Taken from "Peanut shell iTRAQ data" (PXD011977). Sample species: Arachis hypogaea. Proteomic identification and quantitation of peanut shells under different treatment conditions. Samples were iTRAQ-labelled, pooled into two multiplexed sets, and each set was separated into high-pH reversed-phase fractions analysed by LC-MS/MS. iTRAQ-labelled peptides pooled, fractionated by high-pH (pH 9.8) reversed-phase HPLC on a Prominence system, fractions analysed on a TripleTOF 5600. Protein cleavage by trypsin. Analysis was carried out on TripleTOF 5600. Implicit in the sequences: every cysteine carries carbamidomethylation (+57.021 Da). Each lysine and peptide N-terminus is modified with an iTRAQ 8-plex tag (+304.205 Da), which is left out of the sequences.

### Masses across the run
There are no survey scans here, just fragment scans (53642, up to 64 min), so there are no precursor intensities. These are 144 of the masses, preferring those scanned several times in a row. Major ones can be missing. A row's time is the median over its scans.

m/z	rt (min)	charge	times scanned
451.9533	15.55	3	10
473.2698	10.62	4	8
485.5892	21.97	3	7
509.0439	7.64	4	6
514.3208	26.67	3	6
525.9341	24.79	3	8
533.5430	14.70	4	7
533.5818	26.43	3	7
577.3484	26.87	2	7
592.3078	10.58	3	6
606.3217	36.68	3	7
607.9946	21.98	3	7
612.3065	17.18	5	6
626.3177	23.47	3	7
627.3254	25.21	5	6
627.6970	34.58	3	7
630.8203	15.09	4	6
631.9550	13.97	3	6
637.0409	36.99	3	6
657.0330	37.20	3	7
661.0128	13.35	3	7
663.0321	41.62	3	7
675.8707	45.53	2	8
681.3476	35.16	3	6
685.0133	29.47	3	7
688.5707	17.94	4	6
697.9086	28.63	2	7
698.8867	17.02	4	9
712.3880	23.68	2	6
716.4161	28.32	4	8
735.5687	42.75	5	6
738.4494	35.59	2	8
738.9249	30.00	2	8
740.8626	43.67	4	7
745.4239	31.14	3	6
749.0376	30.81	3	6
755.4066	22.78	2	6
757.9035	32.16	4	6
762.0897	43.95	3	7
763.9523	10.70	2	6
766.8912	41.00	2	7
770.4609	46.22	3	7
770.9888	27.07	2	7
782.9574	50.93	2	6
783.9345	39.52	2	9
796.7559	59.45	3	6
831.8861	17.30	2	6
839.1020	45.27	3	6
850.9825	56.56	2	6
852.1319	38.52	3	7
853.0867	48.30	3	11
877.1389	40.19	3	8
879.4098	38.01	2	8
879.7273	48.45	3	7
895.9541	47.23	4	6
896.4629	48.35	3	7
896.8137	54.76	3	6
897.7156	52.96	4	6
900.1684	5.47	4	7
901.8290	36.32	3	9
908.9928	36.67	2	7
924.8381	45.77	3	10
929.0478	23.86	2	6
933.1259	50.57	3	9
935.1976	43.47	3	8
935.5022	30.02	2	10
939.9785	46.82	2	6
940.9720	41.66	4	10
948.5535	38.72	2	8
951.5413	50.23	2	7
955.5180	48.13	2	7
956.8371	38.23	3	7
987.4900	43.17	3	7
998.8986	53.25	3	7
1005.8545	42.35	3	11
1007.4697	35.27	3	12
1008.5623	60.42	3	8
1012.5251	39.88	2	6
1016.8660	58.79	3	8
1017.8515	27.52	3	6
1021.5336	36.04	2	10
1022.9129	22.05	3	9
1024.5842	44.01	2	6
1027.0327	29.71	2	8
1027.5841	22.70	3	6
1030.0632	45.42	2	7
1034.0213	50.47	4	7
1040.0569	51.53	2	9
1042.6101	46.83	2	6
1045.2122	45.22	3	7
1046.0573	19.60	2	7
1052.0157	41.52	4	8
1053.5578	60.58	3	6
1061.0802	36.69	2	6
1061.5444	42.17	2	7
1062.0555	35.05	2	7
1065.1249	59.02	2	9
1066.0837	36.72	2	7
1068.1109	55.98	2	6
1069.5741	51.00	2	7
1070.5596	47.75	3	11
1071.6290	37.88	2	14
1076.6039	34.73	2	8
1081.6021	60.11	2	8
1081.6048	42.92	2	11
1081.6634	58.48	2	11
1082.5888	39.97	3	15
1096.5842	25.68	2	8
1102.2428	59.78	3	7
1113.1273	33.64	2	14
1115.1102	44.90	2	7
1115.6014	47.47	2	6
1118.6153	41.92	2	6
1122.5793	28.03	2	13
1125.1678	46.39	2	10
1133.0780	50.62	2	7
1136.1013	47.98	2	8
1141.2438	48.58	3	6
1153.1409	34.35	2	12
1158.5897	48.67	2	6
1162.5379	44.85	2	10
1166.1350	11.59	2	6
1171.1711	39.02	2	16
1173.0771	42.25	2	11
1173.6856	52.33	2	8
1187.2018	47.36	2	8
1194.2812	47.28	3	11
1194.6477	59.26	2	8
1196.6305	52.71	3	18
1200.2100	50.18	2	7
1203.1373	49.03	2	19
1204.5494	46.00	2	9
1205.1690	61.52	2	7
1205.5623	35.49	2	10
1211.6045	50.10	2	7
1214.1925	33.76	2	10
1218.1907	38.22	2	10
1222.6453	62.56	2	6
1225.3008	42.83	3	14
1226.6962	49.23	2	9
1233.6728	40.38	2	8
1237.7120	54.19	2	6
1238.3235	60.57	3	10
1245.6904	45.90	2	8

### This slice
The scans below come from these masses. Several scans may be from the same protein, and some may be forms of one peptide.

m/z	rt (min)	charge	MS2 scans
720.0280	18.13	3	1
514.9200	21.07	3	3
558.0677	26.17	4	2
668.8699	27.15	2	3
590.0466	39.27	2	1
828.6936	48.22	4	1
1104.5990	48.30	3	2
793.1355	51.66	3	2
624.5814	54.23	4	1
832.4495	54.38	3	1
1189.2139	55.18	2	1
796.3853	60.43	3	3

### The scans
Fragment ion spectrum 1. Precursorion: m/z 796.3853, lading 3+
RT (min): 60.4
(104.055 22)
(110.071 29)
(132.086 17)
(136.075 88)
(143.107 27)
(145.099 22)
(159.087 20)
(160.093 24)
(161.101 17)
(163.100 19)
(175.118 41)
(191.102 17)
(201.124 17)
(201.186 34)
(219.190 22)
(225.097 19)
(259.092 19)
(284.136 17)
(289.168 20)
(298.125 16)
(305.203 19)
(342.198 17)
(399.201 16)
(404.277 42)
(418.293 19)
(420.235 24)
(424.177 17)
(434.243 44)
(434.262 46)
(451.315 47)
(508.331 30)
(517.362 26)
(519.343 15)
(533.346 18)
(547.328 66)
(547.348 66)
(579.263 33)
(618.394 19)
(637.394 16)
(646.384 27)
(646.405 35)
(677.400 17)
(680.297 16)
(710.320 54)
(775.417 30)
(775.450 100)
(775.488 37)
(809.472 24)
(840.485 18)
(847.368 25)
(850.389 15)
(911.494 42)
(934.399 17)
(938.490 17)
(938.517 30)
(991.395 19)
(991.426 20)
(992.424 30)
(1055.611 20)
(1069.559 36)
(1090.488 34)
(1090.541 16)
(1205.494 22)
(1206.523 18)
First choice: EIVEYMLDVGSHMWSMR
Estimated confidence: 0.99
Annotation:
(104.055 22) "imm(M)"
(110.071 29) "imm(H)"
(132.086 17) "?"
(136.075 88) "imm(Y)"
(143.107 27) "?"
(145.099 22) "?"
(159.087 20) "?"
(160.093 24) "?"
(161.101 17) "?"
(163.100 19) "?"
(175.118 41) "y1"
(191.102 17) "?"
(201.124 17) "?"
(201.186 34) "?"
(219.190 22) "?"
(225.097 19) "?"
(259.092 19) "?"
(284.136 17) "?"
(289.168 20) "?"
(298.125 16) "?"
(305.203 19) "?"
(342.198 17) "?"
(399.201 16) "?"
(404.277 42) "?"
(418.293 19) "?"
(420.235 24) "?"
(424.177 17) "?"
(434.243 44) "?"
(434.262 46) "b1"
(451.315 47) "?"
(508.331 30) "?"
(517.362 26) "?"
(519.343 15) "a2"
(533.346 18) "?"
(547.328 66) "?"
(547.348 66) "b2"
(579.263 33) "y4"
(618.394 19) "?"
(637.394 16) "?"
(646.384 27) "?"
(646.405 35) "b3"
(677.400 17) "?"
(680.297 16) "?"
(710.320 54) "y5"
(775.417 30) "?"
(775.450 100) "b4"
(775.488 37) "?"
(809.472 24) "?"
(840.485 18) "?"
(847.368 25) "y6"
(850.389 15) "?"
(911.494 42) "?"
(934.399 17) "y7"
(938.490 17) "?"
(938.517 30) "b5"
(991.395 19) "?"
(991.426 20) "y8"
(992.424 30) "?"
(1055.611 20) "?"
(1069.559 36) "b6"
(1090.488 34) "y9"
(1090.541 16) "?"
(1205.494 22) "?"
(1206.523 18) "?"

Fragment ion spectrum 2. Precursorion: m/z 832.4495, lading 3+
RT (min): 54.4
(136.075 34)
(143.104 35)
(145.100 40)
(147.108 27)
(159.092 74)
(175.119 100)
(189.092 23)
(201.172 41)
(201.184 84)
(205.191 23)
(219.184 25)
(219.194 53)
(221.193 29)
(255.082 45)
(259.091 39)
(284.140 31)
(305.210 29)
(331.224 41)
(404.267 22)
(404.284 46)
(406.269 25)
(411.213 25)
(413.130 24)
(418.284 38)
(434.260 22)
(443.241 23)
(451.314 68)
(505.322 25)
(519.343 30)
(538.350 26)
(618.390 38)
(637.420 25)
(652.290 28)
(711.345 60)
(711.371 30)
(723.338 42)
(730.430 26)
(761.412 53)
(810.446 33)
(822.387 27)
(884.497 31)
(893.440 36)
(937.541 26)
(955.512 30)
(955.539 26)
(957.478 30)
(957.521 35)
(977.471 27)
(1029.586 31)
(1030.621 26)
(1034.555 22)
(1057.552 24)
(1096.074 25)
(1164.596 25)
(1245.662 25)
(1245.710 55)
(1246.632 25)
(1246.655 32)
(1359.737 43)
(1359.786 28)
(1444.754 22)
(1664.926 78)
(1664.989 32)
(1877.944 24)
First choice: TLVSYSPWIASVAAAIDDRR
Estimated confidence: 0.90
Annotation:
(136.075 34) "imm(Y)"
(143.104 35) "?"
(145.100 40) "?"
(147.108 27) "?"
(159.092 74) "imm(W)"
(175.119 100) "y1"
(189.092 23) "?"
(201.172 41) "?"
(201.184 84) "?"
(205.191 23) "?"
(219.184 25) "?"
(219.194 53) "?"
(221.193 29) "?"
(255.082 45) "?"
(259.091 39) "?"
(284.140 31) "?"
(305.210 29) "intact tag"
(331.224 41) "y2"
(404.267 22) "?"
(404.284 46) "?"
(406.269 25) "?"
(411.213 25) "?"
(413.130 24) "?"
(418.284 38) "?"
(434.260 22) "?"
(443.241 23) "?"
(451.314 68) "?"
(505.322 25) "?"
(519.343 30) "b2"
(538.350 26) "?"
(618.390 38) "?"
(637.420 25) "?"
(652.290 28) "?"
(711.345 60) "?"
(711.371 30) "?"
(723.338 42) "?"
(730.430 26) "?"
(761.412 53) "?"
(810.446 33) "?"
(822.387 27) "?"
(884.497 31) "?"
(893.440 36) "?"
(937.541 26) "?"
(955.512 30) "?"
(955.539 26) "b6"
(957.478 30) "?"
(957.521 35) "?"
(977.471 27) "?"
(1029.586 31) "?"
(1030.621 26) "?"
(1034.555 22) "?"
(1057.552 24) "?"
(1096.074 25) "?"
(1164.596 25) "?"
(1245.662 25) "?"
(1245.710 55) "?"
(1246.632 25) "?"
(1246.655 32) "?"
(1359.737 43) "?"
(1359.786 28) "?"
(1444.754 22) "?"
(1664.926 78) "?"
(1664.989 32) "?"
(1877.944 24) "y17"

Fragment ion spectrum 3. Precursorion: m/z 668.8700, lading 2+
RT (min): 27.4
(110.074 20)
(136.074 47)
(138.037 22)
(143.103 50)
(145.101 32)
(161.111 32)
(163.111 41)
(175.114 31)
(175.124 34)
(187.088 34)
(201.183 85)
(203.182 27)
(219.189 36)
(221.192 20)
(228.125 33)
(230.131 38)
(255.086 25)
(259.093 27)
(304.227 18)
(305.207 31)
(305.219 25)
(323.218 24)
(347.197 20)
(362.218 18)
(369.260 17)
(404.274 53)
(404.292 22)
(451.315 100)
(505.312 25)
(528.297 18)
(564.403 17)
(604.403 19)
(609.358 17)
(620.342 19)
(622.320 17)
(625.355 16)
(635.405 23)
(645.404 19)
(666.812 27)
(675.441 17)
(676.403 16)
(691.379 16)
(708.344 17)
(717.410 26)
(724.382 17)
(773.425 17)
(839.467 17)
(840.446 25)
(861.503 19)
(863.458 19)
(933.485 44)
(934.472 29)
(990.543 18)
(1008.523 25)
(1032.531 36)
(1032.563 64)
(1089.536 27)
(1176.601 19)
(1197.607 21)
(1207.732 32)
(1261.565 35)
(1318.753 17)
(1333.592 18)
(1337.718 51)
First choice: VSEAMQVLR
Estimated confidence: 0.60
Close rivals: something else, 0.40
Annotation:
(110.074 20) "?"
(136.074 47) "?"
(138.037 22) "?"
(143.103 50) "?"
(145.101 32) "?"
(161.111 32) "?"
(163.111 41) "?"
(175.114 31) "?"
(175.124 34) "?"
(187.088 34) "?"
(201.183 85) "?"
(203.182 27) "?"
(219.189 36) "?"
(221.192 20) "?"
(228.125 33) "?"
(230.131 38) "?"
(255.086 25) "?"
(259.093 27) "?"
(304.227 18) "?"
(305.207 31) "?"
(305.219 25) "?"
(323.218 24) "?"
(347.197 20) "?"
(362.218 18) "?"
(369.260 17) "y3-18"
(404.274 53) "b1"
(404.292 22) "?"
(451.315 100) "?"
(505.312 25) "?"
(528.297 18) "?"
(564.403 17) "?"
(604.403 19) "?"
(609.358 17) "?"
(620.342 19) "?"
(622.320 17) "?"
(625.355 16) "?"
(635.405 23) "?"
(645.404 19) "?"
(666.812 27) "?"
(675.441 17) "?"
(676.403 16) "?"
(691.379 16) "b4"
(708.344 17) "?"
(717.410 26) "y6"
(724.382 17) "?"
(773.425 17) "?"
(839.467 17) "?"
(840.446 25) "?"
(861.503 19) "?"
(863.458 19) "?"
(933.485 44) "y8"
(934.472 29) "?"
(990.543 18) "?"
(1008.523 25) "?"
(1032.531 36) "b7-17"
(1032.563 64) "?"
(1089.536 27) "?"
(1176.601 19) "?"
(1197.607 21) "?"
(1207.732 32) "?"
(1261.565 35) "?"
(1318.753 17) "?"
(1333.592 18) "?"
(1337.718 51) "?"

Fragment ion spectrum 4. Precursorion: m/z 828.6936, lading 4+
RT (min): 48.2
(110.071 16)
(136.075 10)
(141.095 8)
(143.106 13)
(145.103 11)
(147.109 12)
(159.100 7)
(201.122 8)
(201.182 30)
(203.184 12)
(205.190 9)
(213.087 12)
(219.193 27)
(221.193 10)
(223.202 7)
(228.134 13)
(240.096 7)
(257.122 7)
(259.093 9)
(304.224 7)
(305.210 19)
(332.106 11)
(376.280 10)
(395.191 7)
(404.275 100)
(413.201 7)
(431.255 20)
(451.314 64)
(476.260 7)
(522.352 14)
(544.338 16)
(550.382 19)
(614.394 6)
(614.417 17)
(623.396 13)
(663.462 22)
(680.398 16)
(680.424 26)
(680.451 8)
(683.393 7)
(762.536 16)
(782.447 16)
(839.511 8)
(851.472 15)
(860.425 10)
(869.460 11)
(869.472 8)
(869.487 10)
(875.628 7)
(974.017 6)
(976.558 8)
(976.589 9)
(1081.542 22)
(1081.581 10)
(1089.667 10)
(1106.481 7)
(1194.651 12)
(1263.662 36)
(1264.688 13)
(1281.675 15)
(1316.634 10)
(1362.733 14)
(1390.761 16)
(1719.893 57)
First choice: VPLPQHLWDVDDVQQLSEDIGTAK
Estimated confidence: 0.90
Annotation:
(110.071 16) "imm(H)"
(136.075 10) "?"
(141.095 8) "?"
(143.106 13) "?"
(145.103 11) "?"
(147.109 12) "?"
(159.100 7) "?"
(201.122 8) "?"
(201.182 30) "?"
(203.184 12) "?"
(205.190 9) "?"
(213.087 12) "?"
(219.193 27) "?"
(221.193 10) "?"
(223.202 7) "?"
(228.134 13) "?"
(240.096 7) "?"
(257.122 7) "?"
(259.093 9) "?"
(304.224 7) "?"
(305.210 19) "intact tag"
(332.106 11) "int(SED)"
(376.280 10) "a1"
(395.191 7) "?"
(404.275 100) "b1"
(413.201 7) "?"
(431.255 20) "?"
(451.314 64) "y1"
(476.260 7) "int(LPQH)"
(522.352 14) "y2"
(544.338 16) "?"
(550.382 19) "?"
(614.394 6) "?"
(614.417 17) "b3"
(623.396 13) "y3"
(663.462 22) "?"
(680.398 16) "?"
(680.424 26) "y4"
(680.451 8) "?"
(683.393 7) "y10(2+)"
(762.536 16) "?"
(782.447 16) "?"
(839.511 8) "?"
(851.472 15) "?"
(860.425 10) "?"
(869.460 11) "?"
(869.472 8) "?"
(869.487 10) "?"
(875.628 7) "?"
(974.017 6) "b14(2+)"
(976.558 8) "?"
(976.589 9) "b6"
(1081.542 22) "?"
(1081.581 10) "?"
(1089.667 10) "b7"
(1106.481 7) "?"
(1194.651 12) "?"
(1263.662 36) "?"
(1264.688 13) "?"
(1281.675 15) "?"
(1316.634 10) "?"
(1362.733 14) "?"
(1390.761 16) "b9"
(1719.893 57) "b12"

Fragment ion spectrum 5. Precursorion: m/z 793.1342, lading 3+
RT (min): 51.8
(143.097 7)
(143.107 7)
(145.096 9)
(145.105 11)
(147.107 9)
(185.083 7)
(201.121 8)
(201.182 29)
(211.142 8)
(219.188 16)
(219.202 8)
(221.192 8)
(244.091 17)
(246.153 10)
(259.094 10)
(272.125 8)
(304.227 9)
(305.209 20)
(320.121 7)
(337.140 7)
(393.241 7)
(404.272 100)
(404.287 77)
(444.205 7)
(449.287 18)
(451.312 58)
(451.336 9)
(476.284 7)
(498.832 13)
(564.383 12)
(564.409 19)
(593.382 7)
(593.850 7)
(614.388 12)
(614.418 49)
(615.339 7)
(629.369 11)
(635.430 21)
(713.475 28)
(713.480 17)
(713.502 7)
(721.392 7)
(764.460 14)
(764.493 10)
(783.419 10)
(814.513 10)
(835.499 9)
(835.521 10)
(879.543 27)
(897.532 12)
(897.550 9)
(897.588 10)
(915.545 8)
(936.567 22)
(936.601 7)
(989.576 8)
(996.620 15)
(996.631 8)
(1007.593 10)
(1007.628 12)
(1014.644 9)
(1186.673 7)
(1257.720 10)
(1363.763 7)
First choice: VPIVTTVN[Deamidated]GAIATAEAIK
Estimated confidence: 0.90
Annotation:
(143.097 7) "?"
(143.107 7) "?"
(145.096 9) "?"
(145.105 11) "?"
(147.107 9) "?"
(185.083 7) "?"
(201.121 8) "?"
(201.182 29) "?"
(211.142 8) "?"
(219.188 16) "?"
(219.202 8) "?"
(221.192 8) "?"
(244.091 17) "int(N[Deamidated]GA)"
(246.153 10) "?"
(259.094 10) "?"
(272.125 8) "?"
(304.227 9) "?"
(305.209 20) "intact tag"
(320.121 7) "?"
(337.140 7) "?"
(393.241 7) "?"
(404.272 100) "?"
(404.287 77) "b1"
(444.205 7) "?"
(449.287 18) "?"
(451.312 58) "y1"
(451.336 9) "?"
(476.284 7) "?"
(498.832 13) "?"
(564.383 12) "?"
(564.409 19) "y2"
(593.382 7) "?"
(593.850 7) "?"
(614.388 12) "?"
(614.418 49) "b3"
(615.339 7) "?"
(629.369 11) "?"
(635.430 21) "y3"
(713.475 28) "?"
(713.480 17) "b4"
(713.502 7) "?"
(721.392 7) "?"
(764.460 14) "?"
(764.493 10) "y4"
(783.419 10) "?"
(814.513 10) "b5"
(835.499 9) "?"
(835.521 10) "y5"
(879.543 27) "?"
(897.532 12) "?"
(897.550 9) "?"
(897.588 10) "b6-18"
(915.545 8) "?"
(936.567 22) "y6"
(936.601 7) "?"
(989.576 8) "y7-18"
(996.620 15) "?"
(996.631 8) "b7-18"
(1007.593 10) "y7"
(1007.628 12) "?"
(1014.644 9) "b7"
(1186.673 7) "b9"
(1257.720 10) "b10"
(1363.763 7) "y11"

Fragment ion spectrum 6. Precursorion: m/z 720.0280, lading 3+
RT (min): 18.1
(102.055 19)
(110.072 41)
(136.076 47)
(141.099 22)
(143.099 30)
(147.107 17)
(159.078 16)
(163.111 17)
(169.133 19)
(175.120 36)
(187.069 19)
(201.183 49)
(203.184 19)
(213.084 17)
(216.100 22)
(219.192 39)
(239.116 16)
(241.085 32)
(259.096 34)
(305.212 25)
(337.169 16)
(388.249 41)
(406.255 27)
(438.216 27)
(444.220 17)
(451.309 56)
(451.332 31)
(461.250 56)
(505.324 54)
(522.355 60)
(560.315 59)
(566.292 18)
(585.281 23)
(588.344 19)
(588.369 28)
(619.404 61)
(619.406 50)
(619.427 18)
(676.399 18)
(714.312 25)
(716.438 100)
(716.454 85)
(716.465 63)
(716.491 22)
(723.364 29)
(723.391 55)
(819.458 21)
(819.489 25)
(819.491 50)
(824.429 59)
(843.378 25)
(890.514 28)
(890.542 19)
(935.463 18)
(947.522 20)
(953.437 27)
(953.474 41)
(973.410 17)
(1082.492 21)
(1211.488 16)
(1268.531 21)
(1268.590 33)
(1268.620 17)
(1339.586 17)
First choice: TVTNVAGEEETYVNTAR
Estimated confidence: 0.99
Annotation:
(102.055 19) "imm(E)"
(110.072 41) "?"
(136.076 47) "imm(Y)"
(141.099 22) "?"
(143.099 30) "?"
(147.107 17) "?"
(159.078 16) "?"
(163.111 17) "?"
(169.133 19) "?"
(175.120 36) "y1"
(187.069 19) "?"
(201.183 49) "?"
(203.184 19) "?"
(213.084 17) "?"
(216.100 22) "?"
(219.192 39) "?"
(239.116 16) "?"
(241.085 32) "?"
(259.096 34) "?"
(305.212 25) "intact tag"
(337.169 16) "?"
(388.249 41) "?"
(406.255 27) "b1"
(438.216 27) "?"
(444.220 17) "y4-17"
(451.309 56) "?"
(451.332 31) "?"
(461.250 56) "y4"
(505.324 54) "b2"
(522.355 60) "?"
(560.315 59) "y5"
(566.292 18) "?"
(585.281 23) "?"
(588.344 19) "?"
(588.369 28) "b3-18"
(619.404 61) "?"
(619.406 50) "?"
(619.427 18) "?"
(676.399 18) "?"
(714.312 25) "?"
(716.438 100) "?"
(716.454 85) "?"
(716.465 63) "?"
(716.491 22) "?"
(723.364 29) "?"
(723.391 55) "y6"
(819.458 21) "?"
(819.489 25) "b5"
(819.491 50) "?"
(824.429 59) "y7"
(843.378 25) "?"
(890.514 28) "b6"
(890.542 19) "?"
(935.463 18) "y8-18"
(947.522 20) "?"
(953.437 27) "?"
(953.474 41) "y8"
(973.410 17) "?"
(1082.492 21) "y9"
(1211.488 16) "?"
(1268.531 21) "?"
(1268.590 33) "y11"
(1268.620 17) "?"
(1339.586 17) "y12"

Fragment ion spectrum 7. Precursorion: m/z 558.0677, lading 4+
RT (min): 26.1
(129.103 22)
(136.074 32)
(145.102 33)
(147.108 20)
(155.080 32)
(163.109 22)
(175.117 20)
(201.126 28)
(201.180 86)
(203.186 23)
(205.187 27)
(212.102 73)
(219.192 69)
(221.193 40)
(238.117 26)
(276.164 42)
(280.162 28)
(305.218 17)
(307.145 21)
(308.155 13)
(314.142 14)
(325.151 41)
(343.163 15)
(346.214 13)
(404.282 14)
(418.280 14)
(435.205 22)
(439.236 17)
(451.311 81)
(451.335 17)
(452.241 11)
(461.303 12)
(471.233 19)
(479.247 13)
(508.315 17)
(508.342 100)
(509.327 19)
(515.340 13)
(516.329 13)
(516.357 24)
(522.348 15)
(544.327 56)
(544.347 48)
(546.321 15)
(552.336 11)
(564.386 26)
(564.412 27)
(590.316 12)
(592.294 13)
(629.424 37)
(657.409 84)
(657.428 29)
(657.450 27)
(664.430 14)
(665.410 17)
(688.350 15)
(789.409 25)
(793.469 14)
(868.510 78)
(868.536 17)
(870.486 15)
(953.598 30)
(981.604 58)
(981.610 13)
First choice: unknown

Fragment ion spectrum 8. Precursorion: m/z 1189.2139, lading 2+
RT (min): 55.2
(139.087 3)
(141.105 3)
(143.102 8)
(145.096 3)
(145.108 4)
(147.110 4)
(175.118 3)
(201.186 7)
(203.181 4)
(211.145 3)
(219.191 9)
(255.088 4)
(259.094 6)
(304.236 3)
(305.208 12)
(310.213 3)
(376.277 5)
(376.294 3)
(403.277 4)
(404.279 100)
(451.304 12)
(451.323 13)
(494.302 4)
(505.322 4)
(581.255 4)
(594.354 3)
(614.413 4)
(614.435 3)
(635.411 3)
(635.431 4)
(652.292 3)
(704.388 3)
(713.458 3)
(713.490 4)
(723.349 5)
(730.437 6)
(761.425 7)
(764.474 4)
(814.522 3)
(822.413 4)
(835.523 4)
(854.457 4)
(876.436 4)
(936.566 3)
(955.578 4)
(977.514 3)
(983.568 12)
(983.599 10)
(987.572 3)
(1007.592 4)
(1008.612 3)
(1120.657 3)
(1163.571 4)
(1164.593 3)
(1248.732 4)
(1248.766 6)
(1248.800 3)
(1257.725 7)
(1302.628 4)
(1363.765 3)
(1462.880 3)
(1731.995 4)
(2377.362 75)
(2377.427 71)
Same neutral mass as scan 5, at another charge, but 3 min later. The peaks in common include that scan's b5, b10, y1, y3, y5, y6, y7 and y11.
First choice: VPIVTTVN[Deamidated]GAIATAEAIK
Estimated confidence: 0.99
Annotation:
(139.087 3) "?"
(141.105 3) "?"
(143.102 8) "?"
(145.096 3) "?"
(145.108 4) "?"
(147.110 4) "?"
(175.118 3) "?"
(201.186 7) "?"
(203.181 4) "?"
(211.145 3) "?"
(219.191 9) "?"
(255.088 4) "?"
(259.094 6) "?"
(304.236 3) "?"
(305.208 12) "intact tag"
(310.213 3) "?"
(376.277 5) "a1"
(376.294 3) "?"
(403.277 4) "?"
(404.279 100) "b1"
(451.304 12) "?"
(451.323 13) "y1"
(494.302 4) "?"
(505.322 4) "?"
(581.255 4) "?"
(594.354 3) "?"
(614.413 4) "b3"
(614.435 3) "?"
(635.411 3) "?"
(635.431 4) "y3"
(652.292 3) "?"
(704.388 3) "?"
(713.458 3) "?"
(713.490 4) "b4"
(723.349 5) "?"
(730.437 6) "?"
(761.425 7) "?"
(764.474 4) "y4"
(814.522 3) "b5"
(822.413 4) "?"
(835.523 4) "y5"
(854.457 4) "?"
(876.436 4) "?"
(936.566 3) "y6"
(955.578 4) "?"
(977.514 3) "?"
(983.568 12) "?"
(983.599 10) "?"
(987.572 3) "y17(2+)"
(1007.592 4) "y7"
(1008.612 3) "?"
(1120.657 3) "?"
(1163.571 4) "?"
(1164.593 3) "?"
(1248.732 4) "y10"
(1248.766 6) "?"
(1248.800 3) "?"
(1257.725 7) "b10"
(1302.628 4) "?"
(1363.765 3) "y11"
(1462.880 3) "?"
(1731.995 4) "?"
(2377.362 75) "?"
(2377.427 71) "?"

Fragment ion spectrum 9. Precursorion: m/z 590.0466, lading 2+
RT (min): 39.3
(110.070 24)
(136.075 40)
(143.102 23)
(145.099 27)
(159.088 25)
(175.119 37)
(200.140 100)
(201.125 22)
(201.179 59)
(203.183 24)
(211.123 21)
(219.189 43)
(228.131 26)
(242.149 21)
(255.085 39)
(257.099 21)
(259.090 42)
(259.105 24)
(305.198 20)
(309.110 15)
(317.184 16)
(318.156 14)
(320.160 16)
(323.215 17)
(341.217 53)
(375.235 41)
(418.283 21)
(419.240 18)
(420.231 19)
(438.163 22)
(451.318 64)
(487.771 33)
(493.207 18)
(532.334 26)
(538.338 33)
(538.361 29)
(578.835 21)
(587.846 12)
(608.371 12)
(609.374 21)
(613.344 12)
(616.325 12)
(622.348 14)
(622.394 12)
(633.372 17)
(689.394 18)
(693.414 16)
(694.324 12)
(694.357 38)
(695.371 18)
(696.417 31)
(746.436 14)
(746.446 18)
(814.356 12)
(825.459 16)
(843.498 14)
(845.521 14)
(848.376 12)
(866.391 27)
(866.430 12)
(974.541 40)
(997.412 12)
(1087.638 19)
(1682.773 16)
First choice: none found

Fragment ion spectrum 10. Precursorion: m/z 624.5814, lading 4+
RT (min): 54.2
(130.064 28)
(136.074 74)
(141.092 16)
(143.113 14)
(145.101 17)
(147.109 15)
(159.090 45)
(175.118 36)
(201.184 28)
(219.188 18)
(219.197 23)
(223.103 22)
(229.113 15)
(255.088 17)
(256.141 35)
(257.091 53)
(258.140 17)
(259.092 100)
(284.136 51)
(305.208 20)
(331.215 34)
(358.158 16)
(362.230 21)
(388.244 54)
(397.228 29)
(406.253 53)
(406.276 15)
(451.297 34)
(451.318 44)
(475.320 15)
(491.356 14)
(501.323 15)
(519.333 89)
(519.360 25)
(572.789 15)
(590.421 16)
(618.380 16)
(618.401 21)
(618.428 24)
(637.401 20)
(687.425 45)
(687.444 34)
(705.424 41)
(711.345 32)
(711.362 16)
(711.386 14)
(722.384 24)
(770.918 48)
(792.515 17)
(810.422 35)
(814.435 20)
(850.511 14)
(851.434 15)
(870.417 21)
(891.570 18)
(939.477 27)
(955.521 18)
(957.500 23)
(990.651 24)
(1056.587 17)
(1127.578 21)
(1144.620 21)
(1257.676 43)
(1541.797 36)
Same neutral mass as scan 2, at another charge and at about the same time. Shared peaks include that scan's b2, b6, y1 and y2.
First choice: TLVSYSPWIASVAAAIDDRR
Estimated confidence: 0.90
Annotation:
(130.064 28) "?"
(136.074 74) "imm(Y)"
(141.092 16) "?"
(143.113 14) "?"
(145.101 17) "?"
(147.109 15) "?"
(159.090 45) "imm(W)"
(175.118 36) "y1"
(201.184 28) "?"
(219.188 18) "?"
(219.197 23) "?"
(223.103 22) "?"
(229.113 15) "?"
(255.088 17) "?"
(256.141 35) "?"
(257.091 53) "?"
(258.140 17) "?"
(259.092 100) "?"
(284.136 51) "?"
(305.208 20) "?"
(331.215 34) "y2"
(358.158 16) "?"
(362.230 21) "?"
(388.244 54) "?"
(397.228 29) "?"
(406.253 53) "b1"
(406.276 15) "?"
(451.297 34) "?"
(451.318 44) "?"
(475.320 15) "?"
(491.356 14) "a2"
(501.323 15) "b2-18"
(519.333 89) "b2"
(519.360 25) "?"
(572.789 15) "?"
(590.421 16) "a3"
(618.380 16) "?"
(618.401 21) "b3"
(618.428 24) "?"
(637.401 20) "?"
(687.425 45) "b4-18"
(687.444 34) "?"
(705.424 41) "?"
(711.345 32) "?"
(711.362 16) "?"
(711.386 14) "?"
(722.384 24) "y13(2+)"
(770.918 48) "y14(2+)"
(792.515 17) "?"
(810.422 35) "?"
(814.435 20) "y15(2+)"
(850.511 14) "b5-18"
(851.434 15) "?"
(870.417 21) "?"
(891.570 18) "?"
(939.477 27) "y17(2+)"
(955.521 18) "b6"
(957.500 23) "?"
(990.651 24) "?"
(1056.587 17) "?"
(1127.578 21) "y11-17"
(1144.620 21) "y11"
(1257.676 43) "y12"
(1541.797 36) "?"

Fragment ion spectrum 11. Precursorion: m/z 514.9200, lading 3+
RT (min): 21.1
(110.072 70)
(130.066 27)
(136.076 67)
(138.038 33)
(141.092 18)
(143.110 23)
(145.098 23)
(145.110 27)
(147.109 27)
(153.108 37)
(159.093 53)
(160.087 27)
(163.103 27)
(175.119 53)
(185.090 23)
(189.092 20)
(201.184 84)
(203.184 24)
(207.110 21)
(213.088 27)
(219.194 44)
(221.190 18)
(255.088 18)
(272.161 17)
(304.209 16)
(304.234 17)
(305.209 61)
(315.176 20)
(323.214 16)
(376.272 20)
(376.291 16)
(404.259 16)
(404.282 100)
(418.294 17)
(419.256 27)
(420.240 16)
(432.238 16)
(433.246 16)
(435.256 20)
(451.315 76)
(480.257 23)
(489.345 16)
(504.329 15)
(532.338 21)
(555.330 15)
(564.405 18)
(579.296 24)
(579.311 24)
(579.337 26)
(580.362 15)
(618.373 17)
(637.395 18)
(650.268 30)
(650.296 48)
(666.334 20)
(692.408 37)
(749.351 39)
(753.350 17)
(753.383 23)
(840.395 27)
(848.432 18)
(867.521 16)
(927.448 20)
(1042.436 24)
First choice: VPDSSSSFWAR
Estimated confidence: 0.99
Annotation:
(110.072 70) "?"
(130.066 27) "?"
(136.076 67) "?"
(138.038 33) "?"
(141.092 18) "?"
(143.110 23) "?"
(145.098 23) "?"
(145.110 27) "?"
(147.109 27) "?"
(153.108 37) "?"
(159.093 53) "imm(W)"
(160.087 27) "?"
(163.103 27) "?"
(175.119 53) "y1"
(185.090 23) "?"
(189.092 20) "?"
(201.184 84) "?"
(203.184 24) "?"
(207.110 21) "?"
(213.088 27) "?"
(219.194 44) "?"
(221.190 18) "?"
(255.088 18) "?"
(272.161 17) "?"
(304.209 16) "?"
(304.234 17) "?"
(305.209 61) "?"
(315.176 20) "?"
(323.214 16) "?"
(376.272 20) "?"
(376.291 16) "a1"
(404.259 16) "?"
(404.282 100) "b1"
(418.294 17) "?"
(419.256 27) "?"
(420.240 16) "?"
(432.238 16) "y3"
(433.246 16) "?"
(435.256 20) "?"
(451.315 76) "?"
(480.257 23) "?"
(489.345 16) "?"
(504.329 15) "?"
(532.338 21) "?"
(555.330 15) "?"
(564.405 18) "?"
(579.296 24) "?"
(579.311 24) "y4"
(579.337 26) "?"
(580.362 15) "?"
(618.373 17) "?"
(637.395 18) "?"
(650.268 30) "?"
(650.296 48) "?"
(666.334 20) "y5"
(692.408 37) "?"
(749.351 39) "?"
(753.350 17) "?"
(753.383 23) "y6"
(840.395 27) "y7"
(848.432 18) "?"
(867.521 16) "?"
(927.448 20) "y8"
(1042.436 24) "?"

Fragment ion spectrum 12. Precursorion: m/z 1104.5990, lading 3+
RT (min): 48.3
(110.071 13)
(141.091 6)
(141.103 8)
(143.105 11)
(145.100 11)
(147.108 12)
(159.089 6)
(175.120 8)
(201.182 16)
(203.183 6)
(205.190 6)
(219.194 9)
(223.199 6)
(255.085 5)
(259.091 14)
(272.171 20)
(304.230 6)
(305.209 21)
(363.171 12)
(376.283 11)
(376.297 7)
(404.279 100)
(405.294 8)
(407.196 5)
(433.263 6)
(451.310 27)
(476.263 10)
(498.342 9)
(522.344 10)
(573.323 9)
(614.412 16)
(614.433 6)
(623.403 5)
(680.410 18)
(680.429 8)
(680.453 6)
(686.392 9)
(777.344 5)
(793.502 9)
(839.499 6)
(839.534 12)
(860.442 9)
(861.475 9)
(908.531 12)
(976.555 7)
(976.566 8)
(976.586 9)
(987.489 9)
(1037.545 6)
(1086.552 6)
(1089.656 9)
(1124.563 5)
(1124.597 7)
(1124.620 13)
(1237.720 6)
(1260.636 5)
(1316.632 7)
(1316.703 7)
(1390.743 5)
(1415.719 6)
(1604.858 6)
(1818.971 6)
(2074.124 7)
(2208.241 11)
Same neutral mass as scan 4, at another charge and at about the same time. The peaks in common include scan 4's b1, b3, b6, b7, y1, y3 and y4.
First choice: VPLPQHLWDVDDVQQLSEDIGTAK
Estimated confidence: 0.99
Annotation:
(110.071 13) "imm(H)"
(141.091 6) "?"
(141.103 8) "?"
(143.105 11) "?"
(145.100 11) "?"
(147.108 12) "?"
(159.089 6) "imm(W)"
(175.120 8) "?"
(201.182 16) "?"
(203.183 6) "?"
(205.190 6) "?"
(219.194 9) "?"
(223.199 6) "?"
(255.085 5) "?"
(259.091 14) "?"
(272.171 20) "?"
(304.230 6) "?"
(305.209 21) "intact tag"
(363.171 12) "?"
(376.283 11) "a1"
(376.297 7) "?"
(404.279 100) "b1"
(405.294 8) "?"
(407.196 5) "?"
(433.263 6) "?"
(451.310 27) "y1"
(476.263 10) "int(LPQH)"
(498.342 9) "?"
(522.344 10) "?"
(573.323 9) "?"
(614.412 16) "b3"
(614.433 6) "?"
(623.403 5) "y3"
(680.410 18) "?"
(680.429 8) "y4"
(680.453 6) "?"
(686.392 9) "int(PLPQHL)"
(777.344 5) "?"
(793.502 9) "y5"
(839.499 6) "?"
(839.534 12) "b5"
(860.442 9) "b12(2+)"
(861.475 9) "?"
(908.531 12) "y6"
(976.555 7) "?"
(976.566 8) "?"
(976.586 9) "b6"
(987.489 9) "?"
(1037.545 6) "?"
(1086.552 6) "?"
(1089.656 9) "b7"
(1124.563 5) "?"
(1124.597 7) "?"
(1124.620 13) "y8"
(1237.720 6) "?"
(1260.636 5) "?"
(1316.632 7) "?"
(1316.703 7) "b20(2+)"
(1390.743 5) "?"
(1415.719 6) "?"
(1604.858 6) "b11"
(1818.971 6) "b13"
(2074.124 7) "?"
(2208.241 11) "?"

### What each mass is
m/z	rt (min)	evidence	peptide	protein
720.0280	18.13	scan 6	TVTNVAGEEETYVNTAR	Subtilisin-like protease (A0A445DHJ8)
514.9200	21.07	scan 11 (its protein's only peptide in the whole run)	VPDSSSSFWAR	HpcH/HpaI aldolase/citrate lyase domain-containing protein (A0A444YV87) (rests on one peptide)
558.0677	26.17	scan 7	no label	-
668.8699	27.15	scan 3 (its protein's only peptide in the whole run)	VSEAMQVLR (uncertain)	Polyadenylate-binding protein (A0A444XTB3), if the peptide is right (rests on one peptide)
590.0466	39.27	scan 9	no label	-
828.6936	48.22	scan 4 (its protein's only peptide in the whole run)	VPLPQHLWDVDDVQQLSEDIGTAK	Golgi to ER traffic protein (A0A445DEM7) (rests on one peptide)
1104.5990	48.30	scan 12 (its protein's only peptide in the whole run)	VPLPQHLWDVDDVQQLSEDIGTAK	Golgi to ER traffic protein (A0A445DEM7) (rests on one peptide)
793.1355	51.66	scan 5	VPIVTTVN[Deamidated]GAIATAEAIK	Carbamoyl phosphate synthase arginine-specific large chain, chloroplastic (A0A445E4R0)
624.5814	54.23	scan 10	TLVSYSPWIASVAAAIDDRR	Subtilisin-like protease (A0A445DHJ8)
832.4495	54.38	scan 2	TLVSYSPWIASVAAAIDDRR	Subtilisin-like protease (A0A445DHJ8)
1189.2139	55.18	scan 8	VPIVTTVN[Deamidated]GAIATAEAIK	Carbamoyl phosphate synthase arginine-specific large chain, chloroplastic (A0A445E4R0)
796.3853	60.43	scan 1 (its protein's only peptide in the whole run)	EIVEYMLDVGSHMWSMR	C2 domain-containing protein (A0A445ECN7) (rests on one peptide)

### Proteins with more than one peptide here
- Scans 2, 6 and 10: 2 peptides of Subtilisin-like protease (Ahy_A04g020354, A0A445DHJ8). These scans cover residues 424-443 and 811-827 of its 890 residues.